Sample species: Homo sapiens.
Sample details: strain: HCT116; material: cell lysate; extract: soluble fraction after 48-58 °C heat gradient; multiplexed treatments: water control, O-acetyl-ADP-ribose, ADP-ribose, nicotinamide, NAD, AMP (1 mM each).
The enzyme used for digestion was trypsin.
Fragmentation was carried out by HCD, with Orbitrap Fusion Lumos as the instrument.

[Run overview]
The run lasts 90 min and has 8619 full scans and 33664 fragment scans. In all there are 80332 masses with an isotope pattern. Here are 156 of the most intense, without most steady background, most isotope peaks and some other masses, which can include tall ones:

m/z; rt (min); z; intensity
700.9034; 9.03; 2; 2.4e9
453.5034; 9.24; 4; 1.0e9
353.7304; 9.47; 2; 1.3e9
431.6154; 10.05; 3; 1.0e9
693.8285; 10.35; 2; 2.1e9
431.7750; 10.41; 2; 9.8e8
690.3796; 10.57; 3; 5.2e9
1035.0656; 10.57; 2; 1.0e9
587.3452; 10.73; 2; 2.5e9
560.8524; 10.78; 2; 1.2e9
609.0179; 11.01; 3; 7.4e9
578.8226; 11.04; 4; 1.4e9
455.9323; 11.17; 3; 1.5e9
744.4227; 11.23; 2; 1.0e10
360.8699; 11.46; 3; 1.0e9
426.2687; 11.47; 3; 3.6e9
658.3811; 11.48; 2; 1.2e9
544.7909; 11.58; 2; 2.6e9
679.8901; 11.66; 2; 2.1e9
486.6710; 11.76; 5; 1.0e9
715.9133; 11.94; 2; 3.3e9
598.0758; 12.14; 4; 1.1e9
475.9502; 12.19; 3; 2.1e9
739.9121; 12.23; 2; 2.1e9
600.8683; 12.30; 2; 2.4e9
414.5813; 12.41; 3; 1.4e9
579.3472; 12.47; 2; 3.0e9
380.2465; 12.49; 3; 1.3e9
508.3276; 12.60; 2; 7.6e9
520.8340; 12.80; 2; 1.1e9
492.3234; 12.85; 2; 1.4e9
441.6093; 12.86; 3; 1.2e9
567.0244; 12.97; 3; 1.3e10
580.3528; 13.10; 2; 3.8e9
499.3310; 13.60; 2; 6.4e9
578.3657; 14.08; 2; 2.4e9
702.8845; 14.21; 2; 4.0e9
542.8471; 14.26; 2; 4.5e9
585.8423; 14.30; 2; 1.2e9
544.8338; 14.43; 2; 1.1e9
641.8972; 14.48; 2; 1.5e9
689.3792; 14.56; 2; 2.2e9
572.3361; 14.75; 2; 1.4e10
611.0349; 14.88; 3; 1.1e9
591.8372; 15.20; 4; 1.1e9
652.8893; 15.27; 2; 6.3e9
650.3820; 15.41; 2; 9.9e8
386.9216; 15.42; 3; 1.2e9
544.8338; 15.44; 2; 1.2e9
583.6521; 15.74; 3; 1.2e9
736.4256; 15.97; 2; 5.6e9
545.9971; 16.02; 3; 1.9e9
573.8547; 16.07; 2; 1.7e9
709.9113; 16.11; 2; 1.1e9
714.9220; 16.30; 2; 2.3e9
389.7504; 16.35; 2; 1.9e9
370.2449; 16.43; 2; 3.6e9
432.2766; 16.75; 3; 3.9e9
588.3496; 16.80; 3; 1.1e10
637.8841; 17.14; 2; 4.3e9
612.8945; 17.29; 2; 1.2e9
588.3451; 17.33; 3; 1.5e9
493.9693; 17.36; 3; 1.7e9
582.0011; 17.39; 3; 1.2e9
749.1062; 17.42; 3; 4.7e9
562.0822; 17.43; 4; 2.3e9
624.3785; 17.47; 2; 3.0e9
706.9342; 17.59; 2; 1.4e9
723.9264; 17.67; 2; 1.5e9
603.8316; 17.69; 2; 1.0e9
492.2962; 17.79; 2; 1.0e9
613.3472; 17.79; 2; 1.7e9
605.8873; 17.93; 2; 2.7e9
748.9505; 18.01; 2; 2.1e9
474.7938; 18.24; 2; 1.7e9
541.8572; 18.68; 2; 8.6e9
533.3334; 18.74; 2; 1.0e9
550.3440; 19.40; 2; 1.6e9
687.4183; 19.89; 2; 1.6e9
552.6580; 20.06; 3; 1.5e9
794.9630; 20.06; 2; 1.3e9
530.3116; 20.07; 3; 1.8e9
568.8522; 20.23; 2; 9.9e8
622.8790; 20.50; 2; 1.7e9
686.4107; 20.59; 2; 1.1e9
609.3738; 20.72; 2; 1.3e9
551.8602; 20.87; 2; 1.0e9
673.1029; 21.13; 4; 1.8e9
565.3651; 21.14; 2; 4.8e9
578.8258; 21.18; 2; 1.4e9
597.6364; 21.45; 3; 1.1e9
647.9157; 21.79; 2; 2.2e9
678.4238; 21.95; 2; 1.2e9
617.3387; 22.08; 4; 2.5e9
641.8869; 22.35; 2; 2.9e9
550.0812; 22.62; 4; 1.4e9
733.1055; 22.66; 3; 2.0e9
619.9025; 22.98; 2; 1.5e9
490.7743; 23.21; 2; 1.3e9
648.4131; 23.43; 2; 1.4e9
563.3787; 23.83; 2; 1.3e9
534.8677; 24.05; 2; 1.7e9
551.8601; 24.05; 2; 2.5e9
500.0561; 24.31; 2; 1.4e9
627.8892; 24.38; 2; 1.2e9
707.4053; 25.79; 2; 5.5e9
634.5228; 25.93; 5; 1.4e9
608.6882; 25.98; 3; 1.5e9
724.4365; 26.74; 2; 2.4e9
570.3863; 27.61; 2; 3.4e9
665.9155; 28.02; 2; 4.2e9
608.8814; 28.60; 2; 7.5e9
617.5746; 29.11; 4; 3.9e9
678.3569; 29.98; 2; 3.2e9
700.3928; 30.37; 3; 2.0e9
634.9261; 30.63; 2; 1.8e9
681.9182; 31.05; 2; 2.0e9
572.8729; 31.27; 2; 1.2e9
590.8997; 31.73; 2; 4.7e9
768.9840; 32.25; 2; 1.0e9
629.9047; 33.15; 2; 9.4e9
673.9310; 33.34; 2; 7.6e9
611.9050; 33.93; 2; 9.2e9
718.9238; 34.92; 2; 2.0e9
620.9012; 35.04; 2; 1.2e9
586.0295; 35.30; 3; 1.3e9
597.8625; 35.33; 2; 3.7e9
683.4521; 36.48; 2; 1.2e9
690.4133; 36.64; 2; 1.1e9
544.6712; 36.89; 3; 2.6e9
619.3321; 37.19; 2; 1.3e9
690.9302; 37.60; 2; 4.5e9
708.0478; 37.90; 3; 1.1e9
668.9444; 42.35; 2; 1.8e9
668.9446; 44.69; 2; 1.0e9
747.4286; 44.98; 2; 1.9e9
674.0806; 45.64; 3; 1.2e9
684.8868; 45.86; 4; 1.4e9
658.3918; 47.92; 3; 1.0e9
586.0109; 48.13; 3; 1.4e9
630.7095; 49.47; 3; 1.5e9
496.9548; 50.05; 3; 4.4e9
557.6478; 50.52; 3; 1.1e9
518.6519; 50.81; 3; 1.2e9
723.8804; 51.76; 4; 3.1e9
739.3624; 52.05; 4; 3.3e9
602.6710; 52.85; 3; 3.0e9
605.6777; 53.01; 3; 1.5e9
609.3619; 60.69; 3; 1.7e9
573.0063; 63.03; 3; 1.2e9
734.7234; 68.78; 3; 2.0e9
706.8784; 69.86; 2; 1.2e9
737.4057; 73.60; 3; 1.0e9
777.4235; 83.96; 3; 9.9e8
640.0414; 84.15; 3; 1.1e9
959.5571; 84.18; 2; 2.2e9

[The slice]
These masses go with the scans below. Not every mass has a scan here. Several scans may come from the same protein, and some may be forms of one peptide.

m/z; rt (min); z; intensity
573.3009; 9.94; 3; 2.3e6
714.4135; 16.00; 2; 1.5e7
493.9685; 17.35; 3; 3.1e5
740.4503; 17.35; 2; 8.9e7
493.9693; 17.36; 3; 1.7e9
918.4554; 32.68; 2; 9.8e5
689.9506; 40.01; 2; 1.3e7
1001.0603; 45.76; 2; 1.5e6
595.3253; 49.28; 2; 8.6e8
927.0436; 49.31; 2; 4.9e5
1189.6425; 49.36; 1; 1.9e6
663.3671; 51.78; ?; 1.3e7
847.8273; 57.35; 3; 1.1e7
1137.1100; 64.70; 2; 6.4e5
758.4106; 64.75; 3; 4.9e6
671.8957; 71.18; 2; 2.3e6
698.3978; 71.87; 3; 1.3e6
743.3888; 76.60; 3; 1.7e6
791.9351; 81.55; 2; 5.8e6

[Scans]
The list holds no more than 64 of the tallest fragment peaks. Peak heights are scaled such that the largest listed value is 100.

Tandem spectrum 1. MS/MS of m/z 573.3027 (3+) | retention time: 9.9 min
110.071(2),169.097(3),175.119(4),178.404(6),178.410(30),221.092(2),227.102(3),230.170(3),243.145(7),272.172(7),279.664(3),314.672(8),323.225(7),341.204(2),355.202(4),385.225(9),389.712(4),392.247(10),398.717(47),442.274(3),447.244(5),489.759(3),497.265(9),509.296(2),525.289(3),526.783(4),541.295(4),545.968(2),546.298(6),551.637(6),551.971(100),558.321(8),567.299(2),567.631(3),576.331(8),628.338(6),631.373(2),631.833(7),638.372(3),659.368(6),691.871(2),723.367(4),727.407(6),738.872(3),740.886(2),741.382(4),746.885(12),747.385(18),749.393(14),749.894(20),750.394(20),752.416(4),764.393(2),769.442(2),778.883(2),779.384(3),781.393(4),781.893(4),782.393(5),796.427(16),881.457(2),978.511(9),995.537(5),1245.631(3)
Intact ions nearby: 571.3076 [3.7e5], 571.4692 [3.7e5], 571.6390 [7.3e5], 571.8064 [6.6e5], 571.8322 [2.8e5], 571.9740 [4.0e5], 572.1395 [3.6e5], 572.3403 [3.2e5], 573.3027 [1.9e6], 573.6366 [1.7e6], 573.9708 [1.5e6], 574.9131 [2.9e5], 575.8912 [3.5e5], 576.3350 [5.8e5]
Annotation:
y1 +R	175.119
y2 +P	272.172
y6	769.442
y6(2+)	385.225
y8 +PE	995.537
b1 +[+304.2071]-S	392.247
b3 +PS	576.331
b4 +M[+15.9949]	723.367
y4-NH3	525.289
y5-NH3	638.372
y6-NH3	752.416
y7-NH3	881.457
y8-NH3	978.511
y8-NH3(2+)	489.759
b3-H2O	558.321
b4-CH4SO	659.368
parent-CH4SO(3+)	551.971
parent-H2O(3+)	567.299
parent-NH3(3+)	567.631
Possible peptides:
1) [+304.2071]-SPSM[+15.9949]PENLNRPR (99%)
Protein: M-phase inducer phosphatase 3 (CDC25C, P30307)

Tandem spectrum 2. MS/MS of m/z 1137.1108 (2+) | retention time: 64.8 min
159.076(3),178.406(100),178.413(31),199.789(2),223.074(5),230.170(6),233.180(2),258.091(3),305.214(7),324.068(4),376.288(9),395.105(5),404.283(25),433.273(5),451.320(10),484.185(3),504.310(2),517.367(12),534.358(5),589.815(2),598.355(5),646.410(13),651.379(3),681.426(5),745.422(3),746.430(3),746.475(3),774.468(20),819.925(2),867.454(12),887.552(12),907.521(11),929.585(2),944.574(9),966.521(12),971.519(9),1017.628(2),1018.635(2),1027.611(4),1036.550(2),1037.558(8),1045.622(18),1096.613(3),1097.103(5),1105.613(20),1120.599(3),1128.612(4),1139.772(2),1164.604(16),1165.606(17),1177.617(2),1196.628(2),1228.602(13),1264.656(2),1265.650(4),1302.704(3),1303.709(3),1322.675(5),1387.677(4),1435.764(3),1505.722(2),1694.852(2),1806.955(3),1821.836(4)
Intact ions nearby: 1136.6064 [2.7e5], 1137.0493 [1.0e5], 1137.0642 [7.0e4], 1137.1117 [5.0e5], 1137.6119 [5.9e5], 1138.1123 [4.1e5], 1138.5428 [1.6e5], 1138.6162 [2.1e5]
Annotation:
y1 +K[+304.2071]	451.320
y2 +M[+15.9949]	598.355
y3 +F	745.422
y5 +PE	971.519
y7 +PC[+57.0215]	1228.602
b1 +[+304.2071]-V	404.283
b2 +I	517.367
b3 +E	646.410
b4 +Q	774.468
b5 +L	887.552
b6 +G	944.574
b7 +T	1045.622
b9 +PC[+57.0215]	1302.704
y2-CH4SO	534.358
y3-CH4SO	681.426
y5-CH4SO	907.521
y7-CH4SO	1164.604
y8-CH4SO	1265.650
y9-CH4SO	1322.675
y10-CH4SO	1435.764
b7-H2O	1027.611
a1	376.288
a4	746.475
a7	1017.628
internal PC[+57.0215]PE	484.185
whole tag	305.214
a7 M+1	1018.635
y7-CH4SO M+1	1165.606
b9 M+1	1303.709
Possible peptides:
1) [+304.2071]-VIEQLGTPC[+57.0215]PEFM[+15.9949]K[+304.2071] (99%)
Protein: Mitogen-activated protein kinase 8 (MAPK8, P45983) (or a close relative)

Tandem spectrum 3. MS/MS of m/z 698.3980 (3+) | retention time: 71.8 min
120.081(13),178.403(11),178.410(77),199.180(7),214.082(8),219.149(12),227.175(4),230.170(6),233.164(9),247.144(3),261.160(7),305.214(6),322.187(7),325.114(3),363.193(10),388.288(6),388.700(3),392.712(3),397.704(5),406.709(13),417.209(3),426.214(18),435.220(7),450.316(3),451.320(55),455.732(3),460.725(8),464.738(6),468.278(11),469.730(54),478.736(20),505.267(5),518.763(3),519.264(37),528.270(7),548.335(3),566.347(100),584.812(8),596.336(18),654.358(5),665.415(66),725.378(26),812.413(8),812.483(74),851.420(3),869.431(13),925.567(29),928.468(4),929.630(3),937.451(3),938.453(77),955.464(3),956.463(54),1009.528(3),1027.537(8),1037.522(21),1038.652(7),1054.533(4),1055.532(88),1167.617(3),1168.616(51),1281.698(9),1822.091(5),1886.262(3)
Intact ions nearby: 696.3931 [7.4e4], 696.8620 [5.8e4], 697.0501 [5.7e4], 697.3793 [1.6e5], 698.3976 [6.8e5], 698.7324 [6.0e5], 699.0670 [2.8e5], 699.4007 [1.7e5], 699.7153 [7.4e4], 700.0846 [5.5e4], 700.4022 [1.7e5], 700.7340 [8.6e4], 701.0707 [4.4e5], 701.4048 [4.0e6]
Annotation:
y1 +K[+304.2071]	451.320
y2 +D	566.347
y3 +V	665.415
y4 +F	812.483
y5 +I	925.567
y6 +I	1038.652
b1 +[+304.2071]-Y	468.278
b2 +Q	596.336
b3 +E	725.378
b4 +S	812.413
b5 +G	869.431
b6 +S	956.463
b7 +V	1055.532
b8 +I	1168.616
b9 +I	1281.698
y2-H2O	548.335
b5-H2O	851.420
b6-H2O	938.453
b7-H2O	1037.522
a6	928.468
a7	1027.537
internal II-CO	199.180
internal FV-CO	219.149
internal II	227.175
internal IF-CO	233.164
internal FV	247.144
internal IF	261.160
imm. F	120.081
whole tag	305.214
Possible peptides:
1) [+304.2071]-YQESGSVIIFVDK[+304.2071] (99%)
Protein: Probable ATP-dependent RNA helicase DDX46 (DDX46, Q7L014)

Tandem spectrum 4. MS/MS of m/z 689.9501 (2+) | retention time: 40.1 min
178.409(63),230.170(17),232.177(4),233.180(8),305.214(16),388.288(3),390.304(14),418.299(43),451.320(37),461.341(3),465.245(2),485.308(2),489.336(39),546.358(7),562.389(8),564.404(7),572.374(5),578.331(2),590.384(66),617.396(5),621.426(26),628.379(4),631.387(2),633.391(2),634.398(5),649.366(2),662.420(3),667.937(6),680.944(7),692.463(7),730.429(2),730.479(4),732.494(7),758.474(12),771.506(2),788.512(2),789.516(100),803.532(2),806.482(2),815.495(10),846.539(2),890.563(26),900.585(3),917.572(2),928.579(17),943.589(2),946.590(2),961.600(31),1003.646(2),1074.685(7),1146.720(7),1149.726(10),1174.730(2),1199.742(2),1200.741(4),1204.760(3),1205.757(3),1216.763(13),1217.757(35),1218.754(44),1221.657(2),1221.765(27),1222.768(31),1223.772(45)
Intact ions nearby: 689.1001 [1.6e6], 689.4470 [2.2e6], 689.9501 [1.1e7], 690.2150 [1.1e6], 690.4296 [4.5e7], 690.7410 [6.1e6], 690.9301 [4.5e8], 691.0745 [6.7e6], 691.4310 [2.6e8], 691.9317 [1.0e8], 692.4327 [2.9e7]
Annotation:
y1 +K[+304.2071]	451.320
y2 +L	564.404
y3 +G	621.426
y4 +A	692.463
y5 +P	789.516
y6 +T	890.563
y7 +A	961.600
b1 +[+304.2071]-L	418.299
b2 +A	489.336
b3 +T	590.384
b5 +PA	758.474
b6 +G	815.495
b7 +L	928.579
y7-H2O	943.589
b3-H2O	572.374
a1	390.304
a2	461.341
a3	562.389
a5	730.479
a7	900.585
parent-H2O(2+)	680.944
whole tag	305.214
Possible peptides:
1) [+304.2071]-LATPAGLK[+304.2071] (99%)
Protein: DNA polymerase delta subunit 3 (POLD3, Q15054)

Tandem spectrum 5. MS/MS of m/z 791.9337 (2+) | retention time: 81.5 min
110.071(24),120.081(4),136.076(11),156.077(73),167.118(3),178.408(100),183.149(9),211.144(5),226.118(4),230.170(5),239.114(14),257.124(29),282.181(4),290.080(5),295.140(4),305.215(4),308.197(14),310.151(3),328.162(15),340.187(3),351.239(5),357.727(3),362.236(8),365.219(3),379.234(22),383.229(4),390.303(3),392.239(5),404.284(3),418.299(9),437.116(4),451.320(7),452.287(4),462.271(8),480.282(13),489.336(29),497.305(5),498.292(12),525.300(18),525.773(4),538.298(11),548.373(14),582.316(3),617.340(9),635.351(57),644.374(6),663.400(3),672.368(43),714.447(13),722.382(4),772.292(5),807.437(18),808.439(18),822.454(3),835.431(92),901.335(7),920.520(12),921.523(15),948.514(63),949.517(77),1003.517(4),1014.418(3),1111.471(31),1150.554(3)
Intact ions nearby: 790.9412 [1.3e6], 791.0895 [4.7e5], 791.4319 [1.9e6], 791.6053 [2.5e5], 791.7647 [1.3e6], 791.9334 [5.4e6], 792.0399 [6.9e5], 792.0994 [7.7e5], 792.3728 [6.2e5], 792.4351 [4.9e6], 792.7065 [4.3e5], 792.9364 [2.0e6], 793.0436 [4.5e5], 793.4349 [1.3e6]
Annotation:
y1 +H	156.077
y2 +T	257.124
y3 +A	328.162
y5 +PL	538.298
y6 +P	635.351
b1 +[+304.2071]-G	362.236
b2 +Y	525.300
b3 +F	672.368
b4 +Y	835.431
b5 +I	948.514
y2-H2O	239.114
y3-H2O	310.151
y6-H2O	617.340
a2	497.305
a3	644.374
a4	807.437
a5	920.520
internal IP-CO	183.149
internal IP	211.144
internal PLA	282.181
internal IPP	308.197
internal PPLA	379.234
internal PLAT	383.229
internal PPLAT	480.282
imm. H	110.071
imm. F	120.081
imm. Y	136.076
whole tag	305.215
a4 M+1	808.439
Possible peptides:
1) [+304.2071]-GYFYIPPLATH (99%)
Protein: Membrane cofactor protein (CD46, P15529)

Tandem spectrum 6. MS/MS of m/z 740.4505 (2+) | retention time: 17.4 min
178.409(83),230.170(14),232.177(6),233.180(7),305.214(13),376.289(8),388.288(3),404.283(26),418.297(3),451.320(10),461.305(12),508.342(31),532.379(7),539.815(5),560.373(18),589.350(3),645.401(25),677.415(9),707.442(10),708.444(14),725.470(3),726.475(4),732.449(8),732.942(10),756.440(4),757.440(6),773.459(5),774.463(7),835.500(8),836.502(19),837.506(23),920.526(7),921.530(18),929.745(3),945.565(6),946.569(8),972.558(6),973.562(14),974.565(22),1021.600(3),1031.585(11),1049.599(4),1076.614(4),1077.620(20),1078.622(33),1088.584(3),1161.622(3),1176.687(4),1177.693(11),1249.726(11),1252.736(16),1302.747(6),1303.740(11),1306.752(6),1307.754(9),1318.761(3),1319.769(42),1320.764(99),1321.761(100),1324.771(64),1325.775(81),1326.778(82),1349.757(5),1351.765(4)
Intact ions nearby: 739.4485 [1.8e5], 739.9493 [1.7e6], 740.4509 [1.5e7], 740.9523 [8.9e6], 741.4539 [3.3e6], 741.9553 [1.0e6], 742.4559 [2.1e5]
Annotation:
y1 +K[+304.2071]	451.320
y2 +G	508.342
y3 +H	645.401
y4 +Q	773.459
y5 +F	920.526
y7 +GV	1076.614
b1 +[+304.2071]-V	404.283
b2 +G	461.305
b3 +V	560.373
b4 +F	707.442
b5 +Q	835.500
b6 +H	972.558
y4-NH3	756.440
a1	376.289
a3	532.379
whole tag	305.214
Possible peptides:
1) [+304.2071]-VGVFQHGK[+304.2071] (99%)
Protein: Heat shock cognate 71 kDa protein (HSPA8, P11142) (or a close relative)

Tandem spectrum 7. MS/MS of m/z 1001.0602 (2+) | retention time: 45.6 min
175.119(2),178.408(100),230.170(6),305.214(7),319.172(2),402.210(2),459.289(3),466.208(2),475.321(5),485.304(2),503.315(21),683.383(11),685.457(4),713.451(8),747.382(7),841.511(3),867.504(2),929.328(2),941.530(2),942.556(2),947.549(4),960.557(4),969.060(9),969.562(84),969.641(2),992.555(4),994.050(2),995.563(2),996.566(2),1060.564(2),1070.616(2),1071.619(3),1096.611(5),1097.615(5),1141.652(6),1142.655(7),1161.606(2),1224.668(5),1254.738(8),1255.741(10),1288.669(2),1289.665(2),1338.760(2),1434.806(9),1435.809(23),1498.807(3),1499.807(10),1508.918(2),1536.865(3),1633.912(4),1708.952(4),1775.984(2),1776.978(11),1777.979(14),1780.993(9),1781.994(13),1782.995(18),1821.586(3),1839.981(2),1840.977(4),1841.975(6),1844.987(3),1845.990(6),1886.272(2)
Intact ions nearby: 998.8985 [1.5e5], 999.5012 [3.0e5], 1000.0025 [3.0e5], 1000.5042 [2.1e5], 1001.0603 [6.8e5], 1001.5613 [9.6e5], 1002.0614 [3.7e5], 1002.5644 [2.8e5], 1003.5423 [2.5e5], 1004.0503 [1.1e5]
Annotation:
y1 +R	175.119
y3 +SG	319.172
y4 +M[+15.9949]	466.208
y7 +PAI	747.382
y12	1288.669
y14 +PI	1498.807
b2 +[+304.2071]-PT	503.315
b4 +PI	713.451
b5 +Q	841.511
b6 +T	942.556
b7 +Q	1070.616
b8 +A	1141.652
b9 +I	1254.738
y4-CH4SO	402.210
y7-CH4SO	683.383
y9-CH4SO	867.504
y10-CH4SO	995.563
y11-CH4SO	1096.611
y12-CH4SO	1224.668
y14-CH4SO	1434.806
b2-H2O	485.304
a2	475.321
a4	685.457
parent-CH4SO(2+)	969.060
parent-NH3(2+)	992.555
whole tag	305.214
y10-CH4SO M+1	996.566
b7 M+1	1071.619
y11-CH4SO M+1	1097.615
b8 M+1	1142.655
b9 M+1	1255.741
y12 M+1	1289.665
Possible peptides:
1) [+304.2071]-PTPIQTQAIPAIM[+15.9949]SGR (99%)
Protein: Probable ATP-dependent RNA helicase DDX46 (DDX46, Q7L014)

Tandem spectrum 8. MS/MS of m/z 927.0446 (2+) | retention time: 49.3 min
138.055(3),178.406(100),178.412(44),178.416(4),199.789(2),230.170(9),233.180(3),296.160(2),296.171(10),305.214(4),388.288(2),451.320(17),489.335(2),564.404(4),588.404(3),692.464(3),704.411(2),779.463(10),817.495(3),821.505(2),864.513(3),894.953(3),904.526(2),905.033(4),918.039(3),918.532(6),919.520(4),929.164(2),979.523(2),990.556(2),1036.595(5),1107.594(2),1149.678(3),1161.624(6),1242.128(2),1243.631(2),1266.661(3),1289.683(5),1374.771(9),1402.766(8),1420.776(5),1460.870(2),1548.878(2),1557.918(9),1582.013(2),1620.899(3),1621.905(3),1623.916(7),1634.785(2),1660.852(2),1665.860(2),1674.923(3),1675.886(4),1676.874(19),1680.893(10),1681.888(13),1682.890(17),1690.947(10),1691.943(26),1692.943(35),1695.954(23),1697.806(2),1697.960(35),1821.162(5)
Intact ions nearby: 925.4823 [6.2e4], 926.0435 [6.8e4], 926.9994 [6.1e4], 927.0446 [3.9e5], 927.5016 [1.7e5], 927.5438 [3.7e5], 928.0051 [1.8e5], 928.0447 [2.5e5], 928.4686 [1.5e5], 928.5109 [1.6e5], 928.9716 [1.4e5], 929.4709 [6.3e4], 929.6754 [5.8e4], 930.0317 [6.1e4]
Annotation:
y1 +K[+304.2071]	451.320
y2 +L	564.404
y3 +Q	692.464
y4 +E	821.505
b5	918.532
b7 +NE	1161.624
b8 +Q	1289.683
b9 +L	1402.766
a9	1374.771
parent-H2O(2+)	918.039
whole tag	305.214
Possible peptides:
1) [+304.2071]-QIMQLNEQLK[+304.2071] (70%)
Protein: Laminin subunit beta-4 (LAMB4, A4D0S4), if the peptide is right

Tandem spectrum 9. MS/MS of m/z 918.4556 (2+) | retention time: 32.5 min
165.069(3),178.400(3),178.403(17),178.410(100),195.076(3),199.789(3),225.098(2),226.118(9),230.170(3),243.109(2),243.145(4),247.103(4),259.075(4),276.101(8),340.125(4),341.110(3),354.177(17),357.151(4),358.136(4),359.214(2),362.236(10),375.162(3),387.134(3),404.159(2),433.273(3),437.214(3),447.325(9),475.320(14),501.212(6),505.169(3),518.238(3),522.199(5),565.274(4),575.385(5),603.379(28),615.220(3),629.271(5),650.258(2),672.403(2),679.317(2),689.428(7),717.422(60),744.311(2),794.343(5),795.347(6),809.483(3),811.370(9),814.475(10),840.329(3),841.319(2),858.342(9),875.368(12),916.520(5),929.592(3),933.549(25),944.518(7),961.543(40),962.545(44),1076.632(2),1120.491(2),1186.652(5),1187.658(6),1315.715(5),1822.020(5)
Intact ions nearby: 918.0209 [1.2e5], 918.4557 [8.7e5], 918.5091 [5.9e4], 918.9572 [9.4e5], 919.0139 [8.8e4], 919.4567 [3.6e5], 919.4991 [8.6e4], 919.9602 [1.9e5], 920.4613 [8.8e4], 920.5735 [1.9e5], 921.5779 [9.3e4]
Annotation:
y2 +NN	247.103
y3 +Q	375.162
y4 +M[+15.9949]	522.199
y5 +Q	650.258
y7 +PQ	875.368
b1 +[+304.2071]-G	362.236
b2 +L	475.320
b3 +Q	603.379
b4 +N	717.422
b5 +P	814.475
b6 +F	961.543
b8 +PQ	1186.652
y3-H2O	357.151
y3-NH3	358.136
y4-NH3	505.169
y7-CH4SO	811.370
y7-NH3	858.342
b6-NH3	944.518
a2	447.325
a3	575.385
a4	689.428
a6	933.549
internal PQQ	354.177
internal QQM[+15.9949]	404.159
internal PQQM[+15.9949]	501.212
internal PQQM[+15.9949]Q	629.271
b6 M+1	962.545
b8 M+1	1187.658
Possible peptides:
1) [+304.2071]-GLQNPFPQQM[+15.9949]QNN (99%)
Protein: Mitotic checkpoint serine/threonine-protein kinase BUB1 beta (BUB1B, O60566)

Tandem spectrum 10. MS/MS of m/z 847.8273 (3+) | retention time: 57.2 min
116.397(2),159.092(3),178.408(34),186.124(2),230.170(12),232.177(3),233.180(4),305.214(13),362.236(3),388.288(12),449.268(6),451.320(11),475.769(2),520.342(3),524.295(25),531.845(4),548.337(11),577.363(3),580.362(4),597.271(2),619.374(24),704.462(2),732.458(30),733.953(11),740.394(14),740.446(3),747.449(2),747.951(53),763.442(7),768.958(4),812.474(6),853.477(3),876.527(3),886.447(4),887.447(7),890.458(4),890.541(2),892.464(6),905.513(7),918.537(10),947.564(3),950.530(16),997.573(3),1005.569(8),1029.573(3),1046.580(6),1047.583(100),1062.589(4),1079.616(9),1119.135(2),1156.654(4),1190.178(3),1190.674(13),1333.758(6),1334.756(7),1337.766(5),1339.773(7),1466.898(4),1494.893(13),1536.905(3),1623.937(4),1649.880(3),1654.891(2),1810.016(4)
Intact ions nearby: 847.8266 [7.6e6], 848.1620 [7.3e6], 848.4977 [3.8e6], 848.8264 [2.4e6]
Annotation:
y1 +K[+304.2071]	451.320
y2 +E	580.362
y3 +C[+57.0215]	740.394
y4 +I	853.477
y5 +P	950.530
y5(2+)	475.769
y6 +P	1047.583
y6(2+)	524.295
y7(2+) +K[+304.2071]	740.446
y8 +G	1536.905
y8(2+)	768.958
y9 +S	1623.937
y9(2+)	812.474
y10 +W	1810.016
y10(2+)	905.513
y12(2+) +AI	997.573
b1 +[+304.2071]-G	362.236
b2 +S	449.268
b3 +V	548.337
b4 +A	619.374
b5 +I	732.458
b6 +W	918.537
b7 +S	1005.569
b8 +G	1062.589
b9 +K[+304.2071]	1494.893
b9(2+)	747.951
y6-H2O	1029.573
a3	520.342
a5	704.462
a6	890.541
a9	1466.898
internal SGK[+304.2071]	577.363
internal PPIC[+57.0215]E	597.271
internal WSGK[+304.2071]	763.442
imm. W	159.092
whole tag	305.214
Possible peptides:
1) [+304.2071]-GSVAIWSGK[+304.2071]PPIC[+57.0215]EK[+304.2071] (99%)
Protein: Membrane cofactor protein (CD46, P15529)

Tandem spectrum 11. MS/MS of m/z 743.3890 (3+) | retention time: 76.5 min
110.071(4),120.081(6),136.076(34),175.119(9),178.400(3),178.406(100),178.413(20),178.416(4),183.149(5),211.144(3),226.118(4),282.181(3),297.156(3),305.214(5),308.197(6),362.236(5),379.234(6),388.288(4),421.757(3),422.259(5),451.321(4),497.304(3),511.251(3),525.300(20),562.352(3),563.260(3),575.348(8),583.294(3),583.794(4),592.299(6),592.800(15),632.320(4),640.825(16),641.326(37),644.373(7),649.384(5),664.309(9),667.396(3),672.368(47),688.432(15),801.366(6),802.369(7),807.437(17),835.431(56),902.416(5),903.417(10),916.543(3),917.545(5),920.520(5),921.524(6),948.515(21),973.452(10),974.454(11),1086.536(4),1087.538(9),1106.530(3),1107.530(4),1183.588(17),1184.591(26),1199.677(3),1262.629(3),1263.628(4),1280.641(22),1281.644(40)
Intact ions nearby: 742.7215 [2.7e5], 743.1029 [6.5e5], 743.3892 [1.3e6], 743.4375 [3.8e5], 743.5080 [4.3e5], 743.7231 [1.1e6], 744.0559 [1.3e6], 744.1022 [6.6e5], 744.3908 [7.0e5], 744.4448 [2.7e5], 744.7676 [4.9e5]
Relative to scan 5, this peptide measures about 645.29 Da heavier. Recurring here: that scan's b1, b2, b3, b4 and b5. Moved by the same mass: scan 5's y1 to 801.366 (y6 here), y2 to 902.416 (y7 here), y3 to 973.452 (y8 here), y5 to 1183.588 (y10 here), y6 to 1280.641 (y11 here).
Annotation:
y1 +R	175.119
y4 +IC[+57.0215]D	563.260
y5 +T	664.309
y6 +H	801.366
y7 +T	902.416
y8 +A	973.452
y9 +L	1086.536
y10 +P	1183.588
y10(2+)	592.299
y11 +P	1280.641
y11(2+)	640.825
b1 +[+304.2071]-G	362.236
b2 +Y	525.300
b3 +F	672.368
b4 +Y	835.431
b5 +I	948.515
y10-H2O(2+)	583.294
y11-H2O	1262.629
a2	497.304
a3	644.373
a4	807.437
a5	920.520
internal IP-CO	183.149
internal IP	211.144
internal PLA	282.181
internal IPP	308.197
internal PPLA	379.234
imm. H	110.071
imm. F	120.081
imm. Y	136.076
whole tag	305.214
y10-H2O(2+) M+1	583.794
a5 M+1	921.524
y8 M+1	974.454
Possible peptides:
1) [+304.2071]-GYFYIPPLATHTIC[+57.0215]DR (99%)
Protein: Membrane cofactor protein (CD46, P15529)

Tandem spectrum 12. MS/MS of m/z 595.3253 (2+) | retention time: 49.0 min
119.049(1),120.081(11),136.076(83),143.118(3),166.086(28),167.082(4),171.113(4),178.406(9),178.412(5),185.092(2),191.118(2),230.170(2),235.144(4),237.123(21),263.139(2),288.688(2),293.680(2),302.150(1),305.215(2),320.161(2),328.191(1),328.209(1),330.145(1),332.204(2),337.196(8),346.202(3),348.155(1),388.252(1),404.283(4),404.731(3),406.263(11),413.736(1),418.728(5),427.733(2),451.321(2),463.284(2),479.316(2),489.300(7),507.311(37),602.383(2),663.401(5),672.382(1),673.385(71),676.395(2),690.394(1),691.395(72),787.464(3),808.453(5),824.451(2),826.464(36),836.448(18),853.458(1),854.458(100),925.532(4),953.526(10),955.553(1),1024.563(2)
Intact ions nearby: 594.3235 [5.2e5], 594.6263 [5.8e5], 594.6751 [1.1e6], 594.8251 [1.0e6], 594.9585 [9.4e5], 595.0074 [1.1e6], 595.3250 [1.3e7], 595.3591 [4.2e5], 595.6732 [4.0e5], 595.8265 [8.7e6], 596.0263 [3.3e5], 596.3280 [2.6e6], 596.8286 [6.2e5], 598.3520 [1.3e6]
Annotation:
y1 +F	166.086
y2 +A	237.123
b1 +[+304.2071]-T	406.263
b2 +T	507.311
b4 +PS	691.395
b5 +Y	854.458
b6 +V	953.526
b7 +A	1024.563
b2-H2O	489.300
b4-H2O	673.385
b5-H2O	836.448
a2	479.316
a4	663.401
a5	826.464
a6	925.532
internal VA-CO	143.118
internal PS-H2O	167.082
internal VA	171.113
internal PS	185.092
internal YV-CO	235.144
internal YV	263.139
internal PSY-H2O	330.145
internal PSY	348.155
imm. F	120.081
imm. Y	136.076
whole tag	305.215
Possible peptides:
1) [+304.2071]-TTPSYVAF (99%)
Protein: Heat shock cognate 71 kDa protein (HSPA8, P11142) (or a close relative)

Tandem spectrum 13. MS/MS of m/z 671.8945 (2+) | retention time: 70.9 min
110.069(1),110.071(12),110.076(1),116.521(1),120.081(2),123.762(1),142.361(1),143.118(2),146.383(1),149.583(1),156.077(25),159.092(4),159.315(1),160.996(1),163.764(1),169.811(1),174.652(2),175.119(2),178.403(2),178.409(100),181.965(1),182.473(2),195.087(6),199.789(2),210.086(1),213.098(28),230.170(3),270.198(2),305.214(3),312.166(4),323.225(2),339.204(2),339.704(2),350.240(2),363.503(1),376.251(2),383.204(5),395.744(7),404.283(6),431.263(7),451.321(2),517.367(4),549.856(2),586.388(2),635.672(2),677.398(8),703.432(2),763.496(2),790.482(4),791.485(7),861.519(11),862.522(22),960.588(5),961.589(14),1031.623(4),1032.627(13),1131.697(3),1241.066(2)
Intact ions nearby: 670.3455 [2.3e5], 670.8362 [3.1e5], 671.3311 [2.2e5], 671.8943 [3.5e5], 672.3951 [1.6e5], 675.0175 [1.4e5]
Annotation:
y1 +H	156.077
y2 +G	213.098
y3 +V	312.166
y4 +A	383.204
b1 +[+304.2071]-V	404.283
b2 +L	517.367
b3 +C[+57.0215]	677.398
b4 +L	790.482
b5 +A	861.519
b6 +V	960.588
b7 +A	1031.623
y2-H2O	195.087
imm. H	110.071
whole tag	305.214
Possible peptides:
1) [+304.2071]-VLC[+57.0215]LAVAVGH (99%)
Protein: Large ribosomal subunit protein uL1 (RPL10A, P62906)

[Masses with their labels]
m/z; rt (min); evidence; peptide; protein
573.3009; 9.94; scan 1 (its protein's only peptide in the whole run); [+304.2071]-SPSM[+15.9949]PENLNRPR; CDC25C (rests on one peptide)
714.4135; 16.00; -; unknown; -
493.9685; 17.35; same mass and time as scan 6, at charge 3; [+304.2071]-VGVFQHGK[+304.2071]; HSPA8 (or a close relative)
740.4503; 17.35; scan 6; [+304.2071]-VGVFQHGK[+304.2071]; HSPA8 (or a close relative)
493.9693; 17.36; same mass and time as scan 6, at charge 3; [+304.2071]-VGVFQHGK[+304.2071]; HSPA8 (or a close relative)
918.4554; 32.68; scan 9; [+304.2071]-GLQNPFPQQM[+15.9949]QNN; BUB1B
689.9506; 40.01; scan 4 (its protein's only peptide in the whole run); [+304.2071]-LATPAGLK[+304.2071]; POLD3 (rests on one peptide)
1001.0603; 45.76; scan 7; [+304.2071]-PTPIQTQAIPAIM[+15.9949]SGR; DDX46
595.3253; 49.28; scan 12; [+304.2071]-TTPSYVAF; HSPA8 (or a close relative)
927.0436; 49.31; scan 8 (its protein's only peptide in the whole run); [+304.2071]-QIMQLNEQLK[+304.2071] (uncertain); LAMB4, if the peptide is right (rests on one peptide)
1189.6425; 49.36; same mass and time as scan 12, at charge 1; [+304.2071]-TTPSYVAF; HSPA8 (or a close relative)
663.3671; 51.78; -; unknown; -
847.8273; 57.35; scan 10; [+304.2071]-GSVAIWSGK[+304.2071]PPIC[+57.0215]EK[+304.2071]; CD46
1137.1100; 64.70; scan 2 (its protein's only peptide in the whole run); [+304.2071]-VIEQLGTPC[+57.0215]PEFM[+15.9949]K[+304.2071]; MAPK8 (or a close relative) (rests on one peptide)
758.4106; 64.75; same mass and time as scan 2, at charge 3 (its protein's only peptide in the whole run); [+304.2071]-VIEQLGTPC[+57.0215]PEFM[+15.9949]K[+304.2071]; MAPK8 (or a close relative) (rests on one peptide)
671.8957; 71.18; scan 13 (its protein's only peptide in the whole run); [+304.2071]-VLC[+57.0215]LAVAVGH; RPL10A (rests on one peptide)
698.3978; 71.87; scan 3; [+304.2071]-YQESGSVIIFVDK[+304.2071]; DDX46
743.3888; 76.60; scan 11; [+304.2071]-GYFYIPPLATHTIC[+57.0215]DR; CD46
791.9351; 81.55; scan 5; [+304.2071]-GYFYIPPLATH; CD46

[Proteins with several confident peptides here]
- Scans 3 and 7: 2 peptides of Probable ATP-dependent RNA helicase DDX46 (DDX46, Q7L014). These scans cover residues 395-410 and 616-628 of its 1031 residues.
- Scans 5, 10 and 11: 3 peptides of Membrane cofactor protein (CD46, P15529). These scans cover residues 67-82 and 145-159 of its 392 residues.
- Scans 6 and 12: 2 peptides of Heat shock cognate 71 kDa protein (HSPA8, P11142). These scans cover residues 18-25 and 37-44 of its 646 residues. Each could also come from a close relative.